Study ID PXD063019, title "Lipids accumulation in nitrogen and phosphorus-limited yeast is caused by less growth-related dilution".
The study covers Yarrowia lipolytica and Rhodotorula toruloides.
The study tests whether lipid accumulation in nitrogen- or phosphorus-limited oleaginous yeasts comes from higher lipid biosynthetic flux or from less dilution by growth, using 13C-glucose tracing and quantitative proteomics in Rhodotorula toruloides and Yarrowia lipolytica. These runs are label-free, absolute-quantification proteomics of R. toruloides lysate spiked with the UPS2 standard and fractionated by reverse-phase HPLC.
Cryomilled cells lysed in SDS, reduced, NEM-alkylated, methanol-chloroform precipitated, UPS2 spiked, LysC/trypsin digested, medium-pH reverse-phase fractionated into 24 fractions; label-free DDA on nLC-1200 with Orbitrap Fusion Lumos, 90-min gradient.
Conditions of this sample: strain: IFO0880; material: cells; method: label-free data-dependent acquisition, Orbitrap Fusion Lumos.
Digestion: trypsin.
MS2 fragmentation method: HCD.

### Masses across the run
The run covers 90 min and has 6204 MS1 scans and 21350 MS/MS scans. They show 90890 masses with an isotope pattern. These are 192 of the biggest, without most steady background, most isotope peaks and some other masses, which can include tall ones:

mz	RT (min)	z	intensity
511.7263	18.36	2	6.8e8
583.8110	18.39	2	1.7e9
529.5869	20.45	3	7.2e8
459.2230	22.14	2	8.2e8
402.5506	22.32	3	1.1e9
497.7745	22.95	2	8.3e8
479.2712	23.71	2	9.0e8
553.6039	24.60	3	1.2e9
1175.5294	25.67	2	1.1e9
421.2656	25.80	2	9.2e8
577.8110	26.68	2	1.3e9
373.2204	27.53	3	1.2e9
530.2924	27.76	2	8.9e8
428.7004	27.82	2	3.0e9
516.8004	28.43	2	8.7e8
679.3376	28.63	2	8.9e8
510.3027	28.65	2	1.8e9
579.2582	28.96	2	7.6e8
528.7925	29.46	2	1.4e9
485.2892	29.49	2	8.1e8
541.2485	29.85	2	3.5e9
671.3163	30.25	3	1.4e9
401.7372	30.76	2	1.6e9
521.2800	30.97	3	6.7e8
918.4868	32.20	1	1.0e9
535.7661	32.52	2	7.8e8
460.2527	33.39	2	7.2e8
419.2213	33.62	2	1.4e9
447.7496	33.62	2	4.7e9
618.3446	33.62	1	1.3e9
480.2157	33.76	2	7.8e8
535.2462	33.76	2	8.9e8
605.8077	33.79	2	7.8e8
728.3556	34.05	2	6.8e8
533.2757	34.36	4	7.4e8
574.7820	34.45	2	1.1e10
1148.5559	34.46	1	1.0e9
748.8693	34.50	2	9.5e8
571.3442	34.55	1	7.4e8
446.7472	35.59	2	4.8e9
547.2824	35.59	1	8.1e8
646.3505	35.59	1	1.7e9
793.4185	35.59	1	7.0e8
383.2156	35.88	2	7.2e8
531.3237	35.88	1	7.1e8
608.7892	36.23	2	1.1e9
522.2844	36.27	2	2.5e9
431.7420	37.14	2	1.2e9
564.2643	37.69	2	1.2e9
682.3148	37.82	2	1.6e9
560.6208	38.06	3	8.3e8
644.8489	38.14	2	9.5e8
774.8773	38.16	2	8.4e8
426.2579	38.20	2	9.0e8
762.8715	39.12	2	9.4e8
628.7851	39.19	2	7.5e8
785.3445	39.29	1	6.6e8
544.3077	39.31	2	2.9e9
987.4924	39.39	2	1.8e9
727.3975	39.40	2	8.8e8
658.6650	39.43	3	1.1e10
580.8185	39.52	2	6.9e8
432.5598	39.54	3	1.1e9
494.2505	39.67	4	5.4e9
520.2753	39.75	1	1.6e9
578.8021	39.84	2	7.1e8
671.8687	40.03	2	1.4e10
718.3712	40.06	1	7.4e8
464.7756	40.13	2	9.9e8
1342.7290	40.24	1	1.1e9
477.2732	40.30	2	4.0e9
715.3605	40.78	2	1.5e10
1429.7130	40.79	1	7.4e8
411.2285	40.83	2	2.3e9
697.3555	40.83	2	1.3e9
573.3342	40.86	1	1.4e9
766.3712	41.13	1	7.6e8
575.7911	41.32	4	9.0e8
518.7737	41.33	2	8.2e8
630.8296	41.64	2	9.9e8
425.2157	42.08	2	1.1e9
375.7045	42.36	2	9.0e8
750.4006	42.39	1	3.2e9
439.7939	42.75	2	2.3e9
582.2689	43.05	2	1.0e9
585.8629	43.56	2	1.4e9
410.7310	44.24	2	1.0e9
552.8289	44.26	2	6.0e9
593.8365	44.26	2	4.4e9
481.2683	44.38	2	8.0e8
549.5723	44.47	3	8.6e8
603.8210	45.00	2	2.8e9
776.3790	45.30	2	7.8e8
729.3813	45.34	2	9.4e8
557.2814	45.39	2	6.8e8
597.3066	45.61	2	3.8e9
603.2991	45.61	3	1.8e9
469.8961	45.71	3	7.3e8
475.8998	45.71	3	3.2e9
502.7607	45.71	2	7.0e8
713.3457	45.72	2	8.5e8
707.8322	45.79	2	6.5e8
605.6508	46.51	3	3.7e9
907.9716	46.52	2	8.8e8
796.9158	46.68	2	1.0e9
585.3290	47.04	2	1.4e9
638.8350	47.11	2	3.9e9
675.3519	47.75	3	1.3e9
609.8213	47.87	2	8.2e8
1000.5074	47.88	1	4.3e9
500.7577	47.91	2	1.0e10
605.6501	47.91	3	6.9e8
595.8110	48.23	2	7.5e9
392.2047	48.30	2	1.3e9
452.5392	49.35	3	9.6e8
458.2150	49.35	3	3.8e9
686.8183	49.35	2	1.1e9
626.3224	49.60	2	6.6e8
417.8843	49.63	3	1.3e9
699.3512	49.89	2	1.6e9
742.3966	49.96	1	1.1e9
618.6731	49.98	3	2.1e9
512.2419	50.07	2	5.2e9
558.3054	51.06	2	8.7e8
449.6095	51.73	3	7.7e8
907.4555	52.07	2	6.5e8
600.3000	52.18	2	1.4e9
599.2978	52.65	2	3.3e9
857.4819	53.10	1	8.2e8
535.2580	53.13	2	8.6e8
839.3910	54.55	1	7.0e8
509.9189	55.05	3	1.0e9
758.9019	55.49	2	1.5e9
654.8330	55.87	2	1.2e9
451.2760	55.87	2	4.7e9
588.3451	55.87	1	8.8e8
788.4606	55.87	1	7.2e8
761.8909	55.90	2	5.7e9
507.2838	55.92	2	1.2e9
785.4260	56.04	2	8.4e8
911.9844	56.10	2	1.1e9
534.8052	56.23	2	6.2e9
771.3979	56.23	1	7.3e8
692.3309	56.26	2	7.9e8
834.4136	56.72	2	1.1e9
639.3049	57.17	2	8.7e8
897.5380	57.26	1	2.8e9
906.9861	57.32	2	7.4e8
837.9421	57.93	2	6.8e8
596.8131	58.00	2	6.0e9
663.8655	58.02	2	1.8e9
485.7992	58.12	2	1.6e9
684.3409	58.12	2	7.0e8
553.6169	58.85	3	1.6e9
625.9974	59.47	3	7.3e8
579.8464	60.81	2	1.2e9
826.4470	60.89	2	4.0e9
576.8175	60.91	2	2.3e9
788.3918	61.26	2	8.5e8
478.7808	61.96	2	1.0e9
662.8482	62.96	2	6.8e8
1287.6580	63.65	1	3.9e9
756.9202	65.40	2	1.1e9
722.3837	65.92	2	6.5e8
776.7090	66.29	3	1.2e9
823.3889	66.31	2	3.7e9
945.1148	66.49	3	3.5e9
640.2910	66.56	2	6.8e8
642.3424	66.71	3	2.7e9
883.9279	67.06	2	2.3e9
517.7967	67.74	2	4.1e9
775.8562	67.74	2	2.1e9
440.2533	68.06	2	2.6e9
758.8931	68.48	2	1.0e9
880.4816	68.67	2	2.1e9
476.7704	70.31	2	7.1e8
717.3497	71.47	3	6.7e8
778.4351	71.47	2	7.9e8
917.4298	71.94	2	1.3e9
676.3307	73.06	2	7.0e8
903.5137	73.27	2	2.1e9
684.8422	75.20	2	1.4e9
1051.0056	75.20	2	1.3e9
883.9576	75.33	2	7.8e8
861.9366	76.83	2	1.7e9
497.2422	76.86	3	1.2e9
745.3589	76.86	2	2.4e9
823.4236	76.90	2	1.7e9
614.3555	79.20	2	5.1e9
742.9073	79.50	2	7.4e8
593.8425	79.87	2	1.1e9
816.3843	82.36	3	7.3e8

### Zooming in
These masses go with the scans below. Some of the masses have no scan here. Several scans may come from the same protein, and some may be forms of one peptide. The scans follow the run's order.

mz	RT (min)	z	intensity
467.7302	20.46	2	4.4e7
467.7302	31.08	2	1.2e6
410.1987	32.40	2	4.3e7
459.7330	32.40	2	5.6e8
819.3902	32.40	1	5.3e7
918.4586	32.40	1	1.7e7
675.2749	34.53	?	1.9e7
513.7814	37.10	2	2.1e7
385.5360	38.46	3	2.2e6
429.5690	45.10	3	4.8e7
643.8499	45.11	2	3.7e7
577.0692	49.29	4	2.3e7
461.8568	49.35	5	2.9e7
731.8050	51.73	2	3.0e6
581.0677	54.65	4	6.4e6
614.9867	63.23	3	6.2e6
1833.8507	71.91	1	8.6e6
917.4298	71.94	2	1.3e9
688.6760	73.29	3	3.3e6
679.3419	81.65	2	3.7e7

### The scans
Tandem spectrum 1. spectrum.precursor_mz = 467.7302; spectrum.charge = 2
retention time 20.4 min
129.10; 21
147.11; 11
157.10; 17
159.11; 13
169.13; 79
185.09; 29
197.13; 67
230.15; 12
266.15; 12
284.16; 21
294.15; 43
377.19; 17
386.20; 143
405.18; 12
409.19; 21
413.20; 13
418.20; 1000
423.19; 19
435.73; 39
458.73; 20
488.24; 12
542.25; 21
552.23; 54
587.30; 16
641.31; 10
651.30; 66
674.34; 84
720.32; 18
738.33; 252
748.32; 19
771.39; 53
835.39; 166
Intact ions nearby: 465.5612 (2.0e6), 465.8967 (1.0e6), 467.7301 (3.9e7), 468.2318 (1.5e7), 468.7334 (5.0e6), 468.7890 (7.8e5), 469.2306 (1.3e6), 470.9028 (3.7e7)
Marked peaks: y(1) +K 147.11; y(2) +M(ox) 294.15; y(3) +E 423.19; y(4) +E 552.23; y(5) +V 651.30; y(6) +S 738.33; y(7) +P 835.39; y(7)++ 418.20; b(2) +VP 197.13; b(3) +S 284.16; b(6) +VEE 641.31; y(1)-H2O 129.10; y(2)-CH4SO 230.15; y(3)-H2O 405.18; y(4)-CH4SO 488.24; y(5)-CH4SO 587.30; y(6)-CH4SO 674.34; y(6)-H2O 720.32; y(7)-CH4SO 771.39; y(7)-CH4SO++ 386.20; y(7)-H2O++ 409.19; b(3)-H2O 266.15; a(2) 169.13; parent-CH4SO++ 435.73; parent-H2O++ 458.73; internal PS-CO 157.10; internal PS 185.09; internal PSVE 413.20; internal PSVEE 542.25
Peptide: VPSVEEM(ox)K
Chance of being right: 99%
Source protein: 5-methyltetrahydropteroyltriglutamate--homocysteine S-methyltransferase (AAT19DRAFT_9825, A0A2T0A131)

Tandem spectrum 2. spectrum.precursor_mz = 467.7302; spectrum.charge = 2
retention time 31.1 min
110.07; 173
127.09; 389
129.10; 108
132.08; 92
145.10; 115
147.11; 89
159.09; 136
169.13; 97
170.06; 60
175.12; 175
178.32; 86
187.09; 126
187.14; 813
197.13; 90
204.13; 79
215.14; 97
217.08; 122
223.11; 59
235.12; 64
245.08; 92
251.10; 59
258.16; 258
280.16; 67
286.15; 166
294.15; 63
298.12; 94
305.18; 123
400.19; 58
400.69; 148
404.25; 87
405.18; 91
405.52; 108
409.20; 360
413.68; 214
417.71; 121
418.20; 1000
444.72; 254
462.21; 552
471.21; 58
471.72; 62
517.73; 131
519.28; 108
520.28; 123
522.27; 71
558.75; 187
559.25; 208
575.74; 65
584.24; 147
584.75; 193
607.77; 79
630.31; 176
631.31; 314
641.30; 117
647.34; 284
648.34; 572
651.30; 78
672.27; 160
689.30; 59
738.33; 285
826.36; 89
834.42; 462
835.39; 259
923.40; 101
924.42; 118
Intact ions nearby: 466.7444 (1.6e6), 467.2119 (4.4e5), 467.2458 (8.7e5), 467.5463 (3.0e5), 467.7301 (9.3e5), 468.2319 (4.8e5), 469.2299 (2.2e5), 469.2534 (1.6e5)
Same precursor as scan 1, but 11 min later. The peaks in common include that scan's b(2), y(1), y(2), y(5), y(6), y(7) and y(7)++.
Marked peaks: y(1) +K 147.11; y(2) +M(ox) 294.15; y(5) +VEE 651.30; y(6) +S 738.33; y(7) +P 835.39; y(7)++ 418.20; b(2) +VP 197.13; y(1)-H2O 129.10; y(3)-H2O 405.18; y(7)-H2O++ 409.20; a(2) 169.13
Peptide: VPSVEEM(ox)K
Chance of being right: 98%
Source protein: 5-methyltetrahydropteroyltriglutamate--homocysteine S-methyltransferase (AAT19DRAFT_9825, A0A2T0A131)

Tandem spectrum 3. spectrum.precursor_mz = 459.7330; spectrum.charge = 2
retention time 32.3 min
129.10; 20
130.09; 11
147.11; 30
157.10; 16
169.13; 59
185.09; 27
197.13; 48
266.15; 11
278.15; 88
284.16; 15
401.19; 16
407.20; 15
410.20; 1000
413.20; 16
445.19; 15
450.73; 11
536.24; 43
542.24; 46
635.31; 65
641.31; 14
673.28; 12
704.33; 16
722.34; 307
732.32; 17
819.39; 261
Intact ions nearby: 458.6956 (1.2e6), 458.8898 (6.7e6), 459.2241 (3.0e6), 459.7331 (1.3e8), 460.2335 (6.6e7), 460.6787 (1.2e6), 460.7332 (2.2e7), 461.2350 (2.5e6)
Against scan 1, the neutral mass is about 15.99 Da lighter. The peaks in common include that scan's b(2), b(3), b(6) and y(1). Shifted by that mass: that scan's y(2) to 278.15, y(3) to 407.20, y(4) to 536.24, y(5) to 635.31, y(6) to 722.34.
Marked peaks: y(1) +K 147.11; y(2) +M 278.15; y(3) +E 407.20; y(4) +E 536.24; y(5) +V 635.31; y(6) +S 722.34; y(7) +P 819.39; y(7)++ 410.20; b(2) +VP 197.13; b(3) +S 284.16; b(6) +VEE 641.31; y(1)-H2O 129.10; y(1)-NH3 130.09; y(6)-H2O 704.33; y(7)-H2O++ 401.19; b(3)-H2O 266.15; a(2) 169.13; parent-H2O++ 450.73; internal PS-CO 157.10; internal PS 185.09; internal PSVE 413.20; internal SVEE 445.19; internal PSVEE 542.24; internal PSVEEM 673.28
Peptide: VPSVEEMK
Chance of being right: 99%
Source protein: 5-methyltetrahydropteroyltriglutamate--homocysteine S-methyltransferase (AAT19DRAFT_9825, A0A2T0A131)

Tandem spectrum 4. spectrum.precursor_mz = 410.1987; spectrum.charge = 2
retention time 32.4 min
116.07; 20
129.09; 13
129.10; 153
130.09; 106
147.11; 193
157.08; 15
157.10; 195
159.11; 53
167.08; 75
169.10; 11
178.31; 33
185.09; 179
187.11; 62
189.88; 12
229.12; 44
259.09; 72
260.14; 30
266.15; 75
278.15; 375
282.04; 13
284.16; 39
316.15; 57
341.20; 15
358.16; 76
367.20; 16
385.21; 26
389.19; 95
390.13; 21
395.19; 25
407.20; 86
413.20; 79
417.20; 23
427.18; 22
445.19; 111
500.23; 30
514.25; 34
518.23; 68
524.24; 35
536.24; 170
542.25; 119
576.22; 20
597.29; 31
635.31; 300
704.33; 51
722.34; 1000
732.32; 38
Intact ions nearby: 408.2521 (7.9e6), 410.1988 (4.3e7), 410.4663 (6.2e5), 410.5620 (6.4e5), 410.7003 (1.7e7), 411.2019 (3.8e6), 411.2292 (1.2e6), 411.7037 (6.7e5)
Against scan 3, this peptide measures about 99.07 Da lighter. The two peak together, so the shorter may have broken off the longer in the ion source. Recurring here: scan 3's y(1), y(2), y(3), y(4), y(5) and y(6). Shifted by that mass: that scan's b(3) to 185.09 (b(2) here), b(6) to 542.25 (b(5) here).
Marked peaks: y(1) +K 147.11; y(2) +M 278.15; y(3) +E 407.20; y(4) +E 536.24; y(5) +V 635.31; y(6) +S 722.34; b(2) +PS 185.09; b(3) +V 284.16; b(4) +E 413.20; b(5) +E 542.25; y(1)-H2O 129.10; y(1)-NH3 130.09; y(2)-H2O 260.14; y(3)-H2O 389.19; y(4)-H2O 518.23; y(6)-H2O 704.33; b(2)-H2O 167.08; b(3)-H2O 266.15; b(4)-H2O 395.19; b(5)-H2O 524.24; a(2) 157.10; a(4) 385.21; a(5) 514.25; internal SV-CO 159.11; internal SV-H2O 169.10; internal SV 187.11; internal VE 229.12; internal EE 259.09; internal SVE 316.15; internal VEE 358.16; internal EEM 390.13; internal SVEE 445.19
Peptide: PSVEEMK
Chance of being right: 99%
Source protein: 5-methyltetrahydropteroyltriglutamate--homocysteine S-methyltransferase (AAT19DRAFT_9825, A0A2T0A131)

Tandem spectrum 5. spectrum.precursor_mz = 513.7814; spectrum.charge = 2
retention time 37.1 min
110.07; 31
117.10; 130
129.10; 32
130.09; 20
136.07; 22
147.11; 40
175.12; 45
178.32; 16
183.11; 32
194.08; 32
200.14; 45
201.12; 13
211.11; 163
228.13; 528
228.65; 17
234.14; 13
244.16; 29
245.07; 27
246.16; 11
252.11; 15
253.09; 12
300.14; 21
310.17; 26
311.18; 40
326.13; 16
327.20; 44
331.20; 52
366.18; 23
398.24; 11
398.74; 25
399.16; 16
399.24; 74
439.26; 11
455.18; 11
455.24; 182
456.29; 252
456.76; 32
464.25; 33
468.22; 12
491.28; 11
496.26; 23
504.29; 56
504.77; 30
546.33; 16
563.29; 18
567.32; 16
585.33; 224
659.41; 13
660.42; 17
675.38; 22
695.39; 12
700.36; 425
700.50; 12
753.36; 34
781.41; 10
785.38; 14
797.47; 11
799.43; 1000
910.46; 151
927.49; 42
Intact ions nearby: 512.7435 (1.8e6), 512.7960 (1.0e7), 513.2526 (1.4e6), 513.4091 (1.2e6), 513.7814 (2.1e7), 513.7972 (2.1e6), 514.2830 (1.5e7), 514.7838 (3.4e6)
Marked peaks: y(1) +R 175.12; y(4) +PAI 456.29; y(4)++ 228.65; y(5) +E 585.33; y(6) +D 700.36; y(7) +V 799.43; y(8) +Q 927.49; y(8)++ 464.25; b(2) +VQ 228.13; b(3) +V 327.20; y(4)-NH3 439.26; y(5)-H2O 567.32; y(7)-H2O 781.41; y(8)-NH3 910.46; y(8)-H2O++ 455.24; b(2)-NH3 211.11; b(3)-NH3 310.17; a(2) 200.14; internal DE 245.07
Peptide: VQVDEPAIR
Chance of being right: 99%
Source protein: 5-methyltetrahydropteroyltriglutamate--homocysteine S-methyltransferase (AAT19DRAFT_9825, A0A2T0A131)

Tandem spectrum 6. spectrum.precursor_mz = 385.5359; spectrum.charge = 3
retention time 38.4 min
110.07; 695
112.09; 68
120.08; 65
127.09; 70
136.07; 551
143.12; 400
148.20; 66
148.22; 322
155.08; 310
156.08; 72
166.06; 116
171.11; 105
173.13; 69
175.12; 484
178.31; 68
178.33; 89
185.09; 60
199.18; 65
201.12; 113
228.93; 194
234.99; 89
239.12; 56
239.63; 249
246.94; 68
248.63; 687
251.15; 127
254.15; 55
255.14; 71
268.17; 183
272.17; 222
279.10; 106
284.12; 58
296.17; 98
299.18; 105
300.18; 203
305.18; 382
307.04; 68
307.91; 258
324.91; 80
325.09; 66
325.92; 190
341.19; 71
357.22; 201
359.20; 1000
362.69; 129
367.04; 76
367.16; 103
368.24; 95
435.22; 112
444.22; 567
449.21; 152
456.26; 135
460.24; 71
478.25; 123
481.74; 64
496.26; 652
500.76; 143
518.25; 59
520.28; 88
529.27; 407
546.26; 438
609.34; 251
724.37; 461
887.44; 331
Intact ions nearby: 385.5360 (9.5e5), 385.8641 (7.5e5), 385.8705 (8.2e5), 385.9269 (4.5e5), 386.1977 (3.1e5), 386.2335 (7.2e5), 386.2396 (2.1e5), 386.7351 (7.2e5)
Marked peaks: y(1) +R 175.12; y(2) +P 272.17; y(3) +S 359.20; y(4) +H 496.26; y(4)++ 248.63; y(5) +I 609.34; y(5)++ 305.18; y(6) +D 724.37; y(6)++ 362.69; y(7) +Y 887.44; y(7)++ 444.22; y(8)++ +L 500.76; y(9)++ +G 529.27; b(2) +PG 155.08; b(3) +L 268.17; b(5) +YD 546.26; y(2)-NH3 255.14; y(3)-H2O 341.19; y(4)-H2O 478.25; y(4)-H2O++ 239.63; y(5)-H2O++ 296.17; y(7)-H2O++ 435.22; b(9)-H2O++ 481.74; a(2) 127.09; internal GL-CO 143.12; internal GL 171.11; internal SP 185.09; internal IH 251.15; internal YD 279.10; imm H 110.07; imm R-NH3 112.09; imm Y 136.07
Peptide: PGLYDIHSPR
Chance of being right: 99%
Source protein: 5-methyltetrahydropteroyltriglutamate--homocysteine S-methyltransferase (AAT19DRAFT_9825, A0A2T0A131)

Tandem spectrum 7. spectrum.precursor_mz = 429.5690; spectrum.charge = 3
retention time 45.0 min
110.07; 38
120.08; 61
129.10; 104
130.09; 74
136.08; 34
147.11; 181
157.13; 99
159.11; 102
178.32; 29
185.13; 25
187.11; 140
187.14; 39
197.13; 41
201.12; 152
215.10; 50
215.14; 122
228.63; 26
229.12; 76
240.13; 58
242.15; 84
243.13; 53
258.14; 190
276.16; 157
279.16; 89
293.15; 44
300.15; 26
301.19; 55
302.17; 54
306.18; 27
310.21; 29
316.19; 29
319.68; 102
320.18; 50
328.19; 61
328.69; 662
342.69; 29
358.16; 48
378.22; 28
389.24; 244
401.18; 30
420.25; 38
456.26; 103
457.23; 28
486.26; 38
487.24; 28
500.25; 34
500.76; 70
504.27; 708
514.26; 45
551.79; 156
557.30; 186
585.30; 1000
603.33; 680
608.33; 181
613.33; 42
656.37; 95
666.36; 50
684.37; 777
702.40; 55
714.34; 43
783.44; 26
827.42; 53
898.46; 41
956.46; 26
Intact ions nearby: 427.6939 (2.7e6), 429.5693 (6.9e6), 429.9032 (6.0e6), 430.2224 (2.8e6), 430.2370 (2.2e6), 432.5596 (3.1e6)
Marked peaks: y(1) +K 147.11; y(2) +E 276.16; y(3) +L 389.24; y(4) +D 504.27; y(5) +V 603.33; y(5)++ 302.17; y(6) +V 702.40; y(9)++ +RDE 551.79; y(10)++ +L 608.33; b(2) +AL 185.13; b(4) +RD 456.26; b(4)++ 228.63; b(5) +E 585.30; b(5)++ 293.15; b(6) +V 684.37; b(6)++ 342.69; b(7) +V 783.44; b(8) +D 898.46; y(1)-H2O 129.10; y(1)-NH3 130.09; y(2)-H2O 258.14; y(4)-NH3 487.24; b(6)-H2O 666.36; a(2) 157.13; a(5) 557.30; a(6) 656.37; internal VD-CO 187.11; internal EV-CO 201.12; internal VD 215.10; internal LE-CO 215.14; internal EV 229.12; internal LE 243.13; internal EVV 328.19; internal DLE 358.16; internal RDE 401.18; internal VDLE 457.23; internal LRDE 514.26
Peptide: ALRDEVVDLEK
Chance of being right: 99%
Source protein: 5-methyltetrahydropteroyltriglutamate--homocysteine S-methyltransferase (AAT19DRAFT_9825, A0A2T0A131)

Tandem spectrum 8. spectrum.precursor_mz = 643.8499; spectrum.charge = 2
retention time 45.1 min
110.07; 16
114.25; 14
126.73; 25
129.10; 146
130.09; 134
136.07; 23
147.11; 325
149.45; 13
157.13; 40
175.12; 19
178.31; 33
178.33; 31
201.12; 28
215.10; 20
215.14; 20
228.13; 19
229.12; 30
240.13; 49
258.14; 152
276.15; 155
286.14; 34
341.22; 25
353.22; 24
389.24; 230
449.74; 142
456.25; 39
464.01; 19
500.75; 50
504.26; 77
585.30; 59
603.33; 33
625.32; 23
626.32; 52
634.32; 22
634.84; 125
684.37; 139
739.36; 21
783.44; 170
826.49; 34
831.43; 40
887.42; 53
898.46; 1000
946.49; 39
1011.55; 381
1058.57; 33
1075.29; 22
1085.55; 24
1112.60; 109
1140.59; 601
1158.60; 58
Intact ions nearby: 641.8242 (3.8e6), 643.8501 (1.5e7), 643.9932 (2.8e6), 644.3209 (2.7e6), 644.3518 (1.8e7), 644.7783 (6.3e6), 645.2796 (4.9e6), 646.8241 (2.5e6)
The same neutral mass as scan 7, at another charge and at about the same time. The peaks in common include that scan's b(6), b(7), b(8), y(1), y(2), y(3), y(4) and y(5).
Marked peaks: y(1) +K 147.11; y(2) +E 276.15; y(3) +L 389.24; y(4) +D 504.26; y(5) +V 603.33; b(3) +ALR 341.22; b(4) +D 456.25; b(5) +E 585.30; b(6) +V 684.37; b(7) +V 783.44; b(8) +D 898.46; b(8)++ 449.74; b(9) +L 1011.55; b(10) +E 1140.59; y(1)-H2O 129.10; y(1)-NH3 130.09; y(2)-H2O 258.14; y(9)-NH3 1085.55; a(2) 157.13; a(10) 1112.60; parent-H2O++ 634.84; internal EV-CO 201.12; internal VD 215.10; internal EV 229.12
Peptide: ALRDEVVDLEK
Chance of being right: 99%
Source protein: 5-methyltetrahydropteroyltriglutamate--homocysteine S-methyltransferase (AAT19DRAFT_9825, A0A2T0A131)

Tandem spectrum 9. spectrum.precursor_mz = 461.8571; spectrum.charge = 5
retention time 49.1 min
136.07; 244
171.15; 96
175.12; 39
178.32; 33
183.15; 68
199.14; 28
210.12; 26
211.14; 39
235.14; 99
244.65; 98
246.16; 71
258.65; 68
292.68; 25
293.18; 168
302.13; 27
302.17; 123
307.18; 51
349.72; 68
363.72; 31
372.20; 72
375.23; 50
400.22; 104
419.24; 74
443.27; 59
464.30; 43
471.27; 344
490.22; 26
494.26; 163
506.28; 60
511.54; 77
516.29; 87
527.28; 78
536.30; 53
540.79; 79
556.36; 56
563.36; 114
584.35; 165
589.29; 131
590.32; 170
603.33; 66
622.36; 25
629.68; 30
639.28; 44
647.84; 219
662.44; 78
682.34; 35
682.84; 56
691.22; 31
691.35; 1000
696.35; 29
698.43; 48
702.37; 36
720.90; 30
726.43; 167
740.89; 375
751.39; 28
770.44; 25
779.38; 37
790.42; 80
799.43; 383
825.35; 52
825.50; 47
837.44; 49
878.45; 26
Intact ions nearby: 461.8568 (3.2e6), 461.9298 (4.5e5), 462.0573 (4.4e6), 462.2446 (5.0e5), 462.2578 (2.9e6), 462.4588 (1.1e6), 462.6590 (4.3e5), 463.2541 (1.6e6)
Marked peaks: y(1) +R 175.12; y(3) +TV 375.23; y(4) +M 506.28; y(5) +P 603.33; y(5)++ 302.17; y(7) +PH 837.44; y(9)++ +SR 540.79; y(10)++ +V 590.32; y(11)++ +D 647.84; y(12)++ +S 691.35; y(13)++ +V 740.89; y(13)+++ 494.26; y(14)++ +V 790.42; y(14)+++ 527.28; y(17)+++ +PPI 629.68; b(3) +YVR 419.24; b(3)++ 210.12; b(4) +P 516.29; b(4)++ 258.65; b(5)++ +P 307.18; b(6) +I 726.43; b(6)++ 363.72; b(7) +V 825.50; y(12)-H2O++ 682.34; y(12)-NH3++ 682.84; a(2) 235.14; a(6) 698.43; internal VV-CO 171.15; internal PI-CO 183.15; internal VV 199.14; internal PI 211.14; internal VSD 302.13; internal RPPI 464.30; imm Y 136.07
Peptide: YVRPPIVVSDVSRPHPMTVR
Chance of being right: 99%
Source protein: 5-methyltetrahydropteroyltriglutamate--homocysteine S-methyltransferase (AAT19DRAFT_9825, A0A2T0A131)

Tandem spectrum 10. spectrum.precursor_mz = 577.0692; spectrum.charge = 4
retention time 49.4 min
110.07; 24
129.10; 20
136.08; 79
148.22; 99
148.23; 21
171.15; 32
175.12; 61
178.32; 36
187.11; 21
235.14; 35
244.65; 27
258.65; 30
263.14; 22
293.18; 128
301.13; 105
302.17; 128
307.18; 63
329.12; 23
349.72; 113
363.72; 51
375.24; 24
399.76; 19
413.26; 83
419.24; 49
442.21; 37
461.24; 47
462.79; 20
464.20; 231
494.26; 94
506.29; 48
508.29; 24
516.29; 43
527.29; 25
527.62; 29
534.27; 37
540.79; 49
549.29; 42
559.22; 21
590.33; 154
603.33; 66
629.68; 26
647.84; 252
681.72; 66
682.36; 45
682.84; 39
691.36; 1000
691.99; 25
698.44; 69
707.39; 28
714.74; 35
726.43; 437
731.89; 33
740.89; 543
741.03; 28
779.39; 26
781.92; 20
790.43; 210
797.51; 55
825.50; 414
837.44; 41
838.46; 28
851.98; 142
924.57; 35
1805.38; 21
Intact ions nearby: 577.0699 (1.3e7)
Same neutral mass as scan 9, in a different charge state and at about the same time. The peaks in common include that scan's y(10)++, y(11)++, y(12)++, y(13)++, y(13)+++, y(14)++, y(14)+++ and y(17)+++.
Marked peaks: y(1) +R 175.12; y(3) +TV 375.24; y(5) +PM 603.33; y(5)++ 302.17; y(7) +PH 837.44; y(9)++ +SR 540.79; y(10)++ +V 590.33; y(11)++ +D 647.84; y(12)++ +S 691.36; y(12)+++ 461.24; y(13)++ +V 740.89; y(13)+++ 494.26; y(14)++ +V 790.43; y(14)+++ 527.29; y(17)+++ +PPI 629.68; y(18)+++ +R 681.72; y(19)+++ +V 714.74; b(2) +YV 263.14; b(3) +R 419.24; b(4) +P 516.29; b(4)++ 258.65; b(5)++ +P 307.18; b(6) +I 726.43; b(6)++ 363.72; b(7) +V 825.50; b(7)++ 413.26; b(8) +V 924.57; b(8)++ 462.79; b(15)++ 851.98; y(12)-H2O++ 682.36; y(12)-NH3++ 682.84; y(13)-H2O++ 731.89; y(14)-NH3++ 781.92; y(15)-NH3++ 838.46; a(2) 235.14; a(6) 698.44; a(7) 797.51; internal VS 187.11; imm H 110.07; imm Y 136.08; y(14)+++ isotope 527.62
Peptide: YVRPPIVVSDVSRPHPMTVR
Chance of being right: 99%
Source protein: 5-methyltetrahydropteroyltriglutamate--homocysteine S-methyltransferase (AAT19DRAFT_9825, A0A2T0A131)

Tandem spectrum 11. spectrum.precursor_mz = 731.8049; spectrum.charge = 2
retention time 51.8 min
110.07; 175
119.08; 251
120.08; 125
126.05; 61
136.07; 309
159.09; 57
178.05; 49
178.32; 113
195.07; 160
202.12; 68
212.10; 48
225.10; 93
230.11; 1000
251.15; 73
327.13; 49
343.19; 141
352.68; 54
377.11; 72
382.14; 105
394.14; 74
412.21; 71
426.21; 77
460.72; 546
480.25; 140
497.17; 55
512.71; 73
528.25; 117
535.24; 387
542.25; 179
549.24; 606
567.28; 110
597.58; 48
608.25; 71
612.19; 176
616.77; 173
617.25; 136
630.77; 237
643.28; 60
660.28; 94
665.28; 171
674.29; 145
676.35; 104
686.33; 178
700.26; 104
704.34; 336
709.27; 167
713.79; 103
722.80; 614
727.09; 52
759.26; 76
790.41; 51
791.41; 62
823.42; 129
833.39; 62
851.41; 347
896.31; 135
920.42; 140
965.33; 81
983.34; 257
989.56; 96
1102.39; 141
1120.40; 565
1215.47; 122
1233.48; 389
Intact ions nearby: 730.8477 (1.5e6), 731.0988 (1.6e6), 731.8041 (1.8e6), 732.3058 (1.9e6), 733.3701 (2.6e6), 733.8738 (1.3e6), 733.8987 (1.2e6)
Marked peaks: y(4) 612.19; y(5) +F 759.26; y(6) +H 896.31; y(7) +S 983.34; y(8) +H 1120.40; y(9) +I 1233.48; y(9)++ 617.25; b(2) +TQ 230.11; b(3) +I 343.19; b(4) +H 480.25; b(5) +S 567.28; b(6) +H 704.34; b(6)++ 352.68; b(7) +F 851.41; b(7)++ 426.21; b(10)++ +C(nem)YS 665.28; y(7)-H2O 965.33; y(8)-H2O 1102.39; y(9)-H2O 1215.47; y(9)-H2O++ 608.25; b(2)-H2O 212.10; b(6)-H2O 686.33; b(7)-H2O 833.39; a(2) 202.12; a(6) 676.35; a(7) 823.42; parent-H2O++ 722.80; internal HS 225.10; internal IH 251.15; imm H 110.07; imm F 120.08; imm Y 136.07
Peptide: TQIHSHFC(nem)YSD
Chance of being right: 99%
Source protein: 5-methyltetrahydropteroyltriglutamate--homocysteine S-methyltransferase (AAT19DRAFT_9825, A0A2T0A131)

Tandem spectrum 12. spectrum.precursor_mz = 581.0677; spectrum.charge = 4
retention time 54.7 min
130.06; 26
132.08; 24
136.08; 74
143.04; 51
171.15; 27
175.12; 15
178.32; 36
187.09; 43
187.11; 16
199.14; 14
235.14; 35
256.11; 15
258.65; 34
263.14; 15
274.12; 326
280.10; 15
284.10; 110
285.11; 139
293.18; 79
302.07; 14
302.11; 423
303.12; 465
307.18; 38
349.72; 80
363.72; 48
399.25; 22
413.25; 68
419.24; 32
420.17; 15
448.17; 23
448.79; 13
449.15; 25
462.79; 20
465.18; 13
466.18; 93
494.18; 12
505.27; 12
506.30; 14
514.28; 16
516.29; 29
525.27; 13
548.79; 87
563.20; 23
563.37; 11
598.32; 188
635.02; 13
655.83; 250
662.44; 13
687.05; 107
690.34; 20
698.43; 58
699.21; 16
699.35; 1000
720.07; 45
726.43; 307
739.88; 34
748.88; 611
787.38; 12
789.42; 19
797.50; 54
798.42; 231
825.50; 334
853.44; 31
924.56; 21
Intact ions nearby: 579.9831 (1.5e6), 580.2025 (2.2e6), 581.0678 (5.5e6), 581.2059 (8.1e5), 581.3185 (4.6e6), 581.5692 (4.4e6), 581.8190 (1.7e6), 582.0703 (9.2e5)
Against scan 9, this peptide measures about 15.99 Da heavier. Shared peaks include that scan's b(3), b(4), b(4)++, b(5)++, b(6), b(6)++, b(7) and y(1). Shifted by that mass, divided by the ion's charge: scan 9's y(7) to 853.44, y(9)++ to 548.79, y(10)++ to 598.32, y(11)++ to 655.83, y(12)++ to 699.35.
Marked peaks: y(1) +R 175.12; y(7) 853.44; y(8)++ +R 505.27; y(9)++ +S 548.79; y(10)++ +V 598.32; y(11)++ +D 655.83; y(12)++ +S 699.35; y(13)++ +V 748.88; y(14)++ +V 798.42; y(17)+++ +PPI 635.02; y(18)+++ +R 687.05; y(19)+++ +V 720.07; b(2) +YV 263.14; b(3) +R 419.24; b(4) +P 516.29; b(4)++ 258.65; b(5)++ +P 307.18; b(6) +I 726.43; b(6)++ 363.72; b(7) +V 825.50; b(7)++ 413.25; b(8) +V 924.56; b(8)++ 462.79; b(9)++ +S 506.30; y(12)-H2O++ 690.34; y(13)-H2O++ 739.88; y(14)-H2O++ 789.42; a(2) 235.14; a(6) 698.43; a(7) 797.50; internal VV-CO 171.15; internal VS 187.11; internal VV 199.14; imm Y 136.08
Peptide: YVRPPIVVSDVSRPHPM(ox)TVR
Chance of being right: 99%
Source protein: 5-methyltetrahydropteroyltriglutamate--homocysteine S-methyltransferase (AAT19DRAFT_9825, A0A2T0A131)

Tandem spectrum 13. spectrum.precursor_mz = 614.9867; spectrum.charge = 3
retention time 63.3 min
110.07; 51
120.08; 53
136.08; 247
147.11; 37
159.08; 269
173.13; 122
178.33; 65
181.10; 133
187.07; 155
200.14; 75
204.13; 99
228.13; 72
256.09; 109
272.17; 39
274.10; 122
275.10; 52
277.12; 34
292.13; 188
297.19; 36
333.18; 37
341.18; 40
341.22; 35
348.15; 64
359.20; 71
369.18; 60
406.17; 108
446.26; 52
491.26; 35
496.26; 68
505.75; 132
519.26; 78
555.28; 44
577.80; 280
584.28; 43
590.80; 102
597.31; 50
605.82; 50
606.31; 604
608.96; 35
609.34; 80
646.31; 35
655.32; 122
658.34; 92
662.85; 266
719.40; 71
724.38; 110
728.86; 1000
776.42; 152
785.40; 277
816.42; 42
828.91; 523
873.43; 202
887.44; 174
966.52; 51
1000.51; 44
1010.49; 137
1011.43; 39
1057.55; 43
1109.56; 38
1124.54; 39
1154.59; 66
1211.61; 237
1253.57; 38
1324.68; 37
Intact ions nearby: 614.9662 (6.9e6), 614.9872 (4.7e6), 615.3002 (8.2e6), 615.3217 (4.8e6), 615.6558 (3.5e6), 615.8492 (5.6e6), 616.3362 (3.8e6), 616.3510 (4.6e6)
Relative to scan 6, the neutral mass is about 688.35 Da heavier. Shared peaks include that scan's y(2), y(3), y(4), y(6) and y(7).
Marked peaks: y(2) +PR 272.17; y(3) +S 359.20; y(4) +H 496.26; y(6) +DI 724.38; y(7) +Y 887.44; y(8) +L 1000.51; y(9) +G 1057.55; y(10) +P 1154.59; y(10)++ 577.80; y(11) +G 1211.61; y(11)++ 606.31; y(12)++ +I 662.85; y(13)++ +L 719.40; y(14)++ +N 776.42; b(2) +YQ 292.13; b(3) +N 406.17; b(4) +L 519.26; y(11)-H2O++ 597.31; b(2)-NH3 275.10; a(4) 491.26; internal NLI 341.22; imm H 110.07; imm Y 136.08
Peptide: YQNLIGPGLYDIHSPR
Chance of being right: 99%
Source protein: 5-methyltetrahydropteroyltriglutamate--homocysteine S-methyltransferase (AAT19DRAFT_9825, A0A2T0A131)

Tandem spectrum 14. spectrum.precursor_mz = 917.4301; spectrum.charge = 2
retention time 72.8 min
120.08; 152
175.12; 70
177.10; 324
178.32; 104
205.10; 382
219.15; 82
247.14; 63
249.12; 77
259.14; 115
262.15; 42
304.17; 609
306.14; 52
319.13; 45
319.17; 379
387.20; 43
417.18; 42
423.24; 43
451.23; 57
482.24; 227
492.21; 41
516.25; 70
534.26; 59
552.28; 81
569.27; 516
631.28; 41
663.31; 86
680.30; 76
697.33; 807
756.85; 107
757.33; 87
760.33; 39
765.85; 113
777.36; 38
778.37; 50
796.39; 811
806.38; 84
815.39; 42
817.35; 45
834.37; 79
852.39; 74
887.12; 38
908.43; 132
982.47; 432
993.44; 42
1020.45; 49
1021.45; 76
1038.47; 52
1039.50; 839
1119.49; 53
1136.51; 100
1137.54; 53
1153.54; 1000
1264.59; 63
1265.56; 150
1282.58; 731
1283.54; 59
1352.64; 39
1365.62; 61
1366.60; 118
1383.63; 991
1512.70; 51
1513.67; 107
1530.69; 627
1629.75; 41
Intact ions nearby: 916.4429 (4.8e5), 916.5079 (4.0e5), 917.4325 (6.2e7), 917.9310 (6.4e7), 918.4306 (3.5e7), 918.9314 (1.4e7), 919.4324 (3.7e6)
Marked peaks: y(1) +R 175.12; y(2) +S 262.15; y(3) +G 319.17; y(4) +Y 482.24; y(5) +S 569.27; y(6) +Q 697.33; y(7) +V 796.39; y(8) +W 982.47; y(9) +G 1039.50; y(10) +N 1153.54; y(11) +E 1282.58; y(12) +T 1383.63; y(13) +F 1530.69; y(13)++ 765.85; y(14) +V 1629.75; y(14)++ 815.39; b(2) +GF 205.10; b(3) +V 304.17; b(4) +F 451.23; b(5) +T 552.28; b(8) +ENG 852.39; b(9) +W 1038.47; b(10) +V 1137.54; b(12) +QS 1352.64; y(6)-NH3 680.30; y(10)-NH3 1136.51; y(11)-NH3 1265.56; y(12)-H2O 1365.62; y(12)-NH3 1366.60; y(13)-H2O 1512.70; y(13)-NH3 1513.67; y(13)-H2O++ 756.85; y(13)-NH3++ 757.33; y(14)-H2O++ 806.38; b(6)-H2O 663.31; b(7)-H2O 777.36; b(8)-H2O 834.37; b(9)-H2O 1020.45; a(2) 177.10; a(4) 423.24; parent-H2O++ 908.43; internal FV-CO 219.15; internal FV 247.14; internal FT 249.12; internal FTEN 492.21; imm F 120.08
Peptide: GFVFTENGWVQSYGSR
Chance of being right: 99%
Source protein: 5-methyltetrahydropteroyltriglutamate--homocysteine S-methyltransferase (AAT19DRAFT_9825, A0A2T0A131)

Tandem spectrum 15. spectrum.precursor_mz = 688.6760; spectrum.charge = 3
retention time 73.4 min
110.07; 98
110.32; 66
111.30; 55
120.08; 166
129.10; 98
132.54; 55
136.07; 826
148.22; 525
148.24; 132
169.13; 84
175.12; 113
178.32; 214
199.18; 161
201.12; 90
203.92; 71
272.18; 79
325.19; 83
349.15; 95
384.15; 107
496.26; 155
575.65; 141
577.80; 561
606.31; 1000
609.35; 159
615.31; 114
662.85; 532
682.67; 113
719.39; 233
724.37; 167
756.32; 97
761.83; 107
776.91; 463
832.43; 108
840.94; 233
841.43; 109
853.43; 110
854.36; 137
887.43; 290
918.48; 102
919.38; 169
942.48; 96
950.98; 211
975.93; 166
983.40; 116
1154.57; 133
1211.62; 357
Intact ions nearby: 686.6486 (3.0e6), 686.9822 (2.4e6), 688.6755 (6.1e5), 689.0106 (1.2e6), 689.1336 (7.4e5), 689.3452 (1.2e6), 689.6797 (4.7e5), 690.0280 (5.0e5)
Compared with scan 13, this peptide measures about 221.07 Da heavier. The peaks in common include scan 13's y(4), y(6), y(7), y(10)++, y(11), y(11)++, y(12)++ and y(13)++.
Marked peaks: y(1) +R 175.12; y(2) +P 272.18; y(4) +HS 496.26; y(5) +I 609.35; y(6) +D 724.37; y(7) +Y 887.43; y(10)++ +PGL 577.80; y(11) +G 1211.62; y(11)++ 606.31; y(12)++ +I 662.85; y(13)++ +L 719.39; y(14)++ +N(deam) 776.91; y(15)++ +Q 840.94; y(16)+++ +Y 615.31; y(17)++ +G 950.98; b(3) +YGY 384.15; y(15)-NH3++ 832.43; y(17)-NH3++ 942.48; parent-H2O+++ 682.67; internal GYQ 349.15; imm H 110.07; imm Y 136.07
Peptide: YGYQN(deam)LIGPGLYDIHSPR
Chance of being right: 95%
Source protein: 5-methyltetrahydropteroyltriglutamate--homocysteine S-methyltransferase (AAT19DRAFT_9825, A0A2T0A131)

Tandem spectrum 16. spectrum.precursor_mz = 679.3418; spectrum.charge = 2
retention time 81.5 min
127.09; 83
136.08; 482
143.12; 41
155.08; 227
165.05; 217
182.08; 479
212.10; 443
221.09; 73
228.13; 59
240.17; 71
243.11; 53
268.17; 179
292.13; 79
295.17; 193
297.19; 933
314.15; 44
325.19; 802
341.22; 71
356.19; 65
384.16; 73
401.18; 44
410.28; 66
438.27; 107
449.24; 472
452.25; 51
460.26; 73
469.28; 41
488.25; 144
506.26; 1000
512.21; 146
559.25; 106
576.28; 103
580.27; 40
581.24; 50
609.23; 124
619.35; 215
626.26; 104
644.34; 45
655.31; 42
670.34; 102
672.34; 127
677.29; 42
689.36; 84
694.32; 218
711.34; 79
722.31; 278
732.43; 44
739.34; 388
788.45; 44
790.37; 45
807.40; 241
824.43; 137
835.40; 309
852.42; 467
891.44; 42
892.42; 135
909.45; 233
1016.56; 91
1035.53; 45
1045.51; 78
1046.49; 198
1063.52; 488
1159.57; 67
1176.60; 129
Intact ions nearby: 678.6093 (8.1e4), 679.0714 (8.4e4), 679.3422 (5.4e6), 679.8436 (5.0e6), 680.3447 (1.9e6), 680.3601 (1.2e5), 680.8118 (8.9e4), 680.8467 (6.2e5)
Marked peaks: y(1) +Y 182.08; y(2) +L 295.17; y(4) +PG 449.24; y(5) +G 506.26; y(6) +I 619.35; y(7) +L 732.43; b(2) +YG 221.09; b(3) +Y 384.16; b(4) +Q 512.21; b(5) +N 626.26; b(6) +L 739.34; b(7) +I 852.42; b(8) +G 909.45; b(10) +PG 1063.52; b(11) +L 1176.60; b(5)-NH3 609.23; b(6)-NH3 722.31; b(7)-NH3 835.40; b(8)-H2O 891.44; b(8)-NH3 892.42; b(10)-H2O 1045.51; b(10)-NH3 1046.49; b(11)-NH3 1159.57; a(6) 711.34; a(7) 824.43; a(10) 1035.53; parent-H2O++ 670.34; internal GP-CO 127.09; internal GP 155.08; internal GPG 212.10; internal NL 228.13; internal QN 243.11; internal IGP 268.17; internal YQ 292.13; internal IGPG 325.19; internal NLI 341.22; internal QNL 356.19; internal QNLI 469.28; imm Y 136.08
Peptide: YGYQNLIGPGLY
Chance of being right: 99%
Source protein: 5-methyltetrahydropteroyltriglutamate--homocysteine S-methyltransferase (AAT19DRAFT_9825, A0A2T0A131)

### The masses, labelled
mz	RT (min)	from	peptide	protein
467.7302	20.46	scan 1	VPSVEEM(ox)K	5-methyltetrahydropteroyltriglutamate--homocysteine S-methyltransferase (A0A2T0A131)
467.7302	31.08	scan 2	VPSVEEM(ox)K	5-methyltetrahydropteroyltriglutamate--homocysteine S-methyltransferase (A0A2T0A131)
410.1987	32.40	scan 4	PSVEEMK	5-methyltetrahydropteroyltriglutamate--homocysteine S-methyltransferase (A0A2T0A131)
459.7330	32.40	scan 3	VPSVEEMK	5-methyltetrahydropteroyltriglutamate--homocysteine S-methyltransferase (A0A2T0A131)
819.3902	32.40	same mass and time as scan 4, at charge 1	PSVEEMK	5-methyltetrahydropteroyltriglutamate--homocysteine S-methyltransferase (A0A2T0A131)
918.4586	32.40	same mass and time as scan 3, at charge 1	VPSVEEMK	5-methyltetrahydropteroyltriglutamate--homocysteine S-methyltransferase (A0A2T0A131)
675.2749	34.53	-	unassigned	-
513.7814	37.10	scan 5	VQVDEPAIR	5-methyltetrahydropteroyltriglutamate--homocysteine S-methyltransferase (A0A2T0A131)
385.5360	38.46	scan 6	PGLYDIHSPR	5-methyltetrahydropteroyltriglutamate--homocysteine S-methyltransferase (A0A2T0A131)
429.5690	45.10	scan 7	ALRDEVVDLEK	5-methyltetrahydropteroyltriglutamate--homocysteine S-methyltransferase (A0A2T0A131)
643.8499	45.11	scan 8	ALRDEVVDLEK	5-methyltetrahydropteroyltriglutamate--homocysteine S-methyltransferase (A0A2T0A131)
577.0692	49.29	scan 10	YVRPPIVVSDVSRPHPMTVR	5-methyltetrahydropteroyltriglutamate--homocysteine S-methyltransferase (A0A2T0A131)
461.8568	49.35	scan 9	YVRPPIVVSDVSRPHPMTVR	5-methyltetrahydropteroyltriglutamate--homocysteine S-methyltransferase (A0A2T0A131)
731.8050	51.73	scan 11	TQIHSHFC(nem)YSD	5-methyltetrahydropteroyltriglutamate--homocysteine S-methyltransferase (A0A2T0A131)
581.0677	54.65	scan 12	YVRPPIVVSDVSRPHPM(ox)TVR	5-methyltetrahydropteroyltriglutamate--homocysteine S-methyltransferase (A0A2T0A131)
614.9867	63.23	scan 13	YQNLIGPGLYDIHSPR	5-methyltetrahydropteroyltriglutamate--homocysteine S-methyltransferase (A0A2T0A131)
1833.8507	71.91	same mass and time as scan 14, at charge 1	GFVFTENGWVQSYGSR	5-methyltetrahydropteroyltriglutamate--homocysteine S-methyltransferase (A0A2T0A131)
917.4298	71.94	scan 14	GFVFTENGWVQSYGSR	5-methyltetrahydropteroyltriglutamate--homocysteine S-methyltransferase (A0A2T0A131)
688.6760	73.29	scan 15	YGYQN(deam)LIGPGLYDIHSPR	5-methyltetrahydropteroyltriglutamate--homocysteine S-methyltransferase (A0A2T0A131)
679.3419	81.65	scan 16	YGYQNLIGPGLY	5-methyltetrahydropteroyltriglutamate--homocysteine S-methyltransferase (A0A2T0A131)

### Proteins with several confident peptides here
- Scans 1, 2, 3, 4, 5, 6, 7, 8, 9, 10, 11, 12, 13, 14, 15 and 16: 11 peptides of 5-methyltetrahydropteroyltriglutamate--homocysteine S-methyltransferase (AAT19DRAFT_9825, A0A2T0A131). These scans cover residues 511-546, 591-601, 607-615, 647-657 and 691-716 of its 767 residues.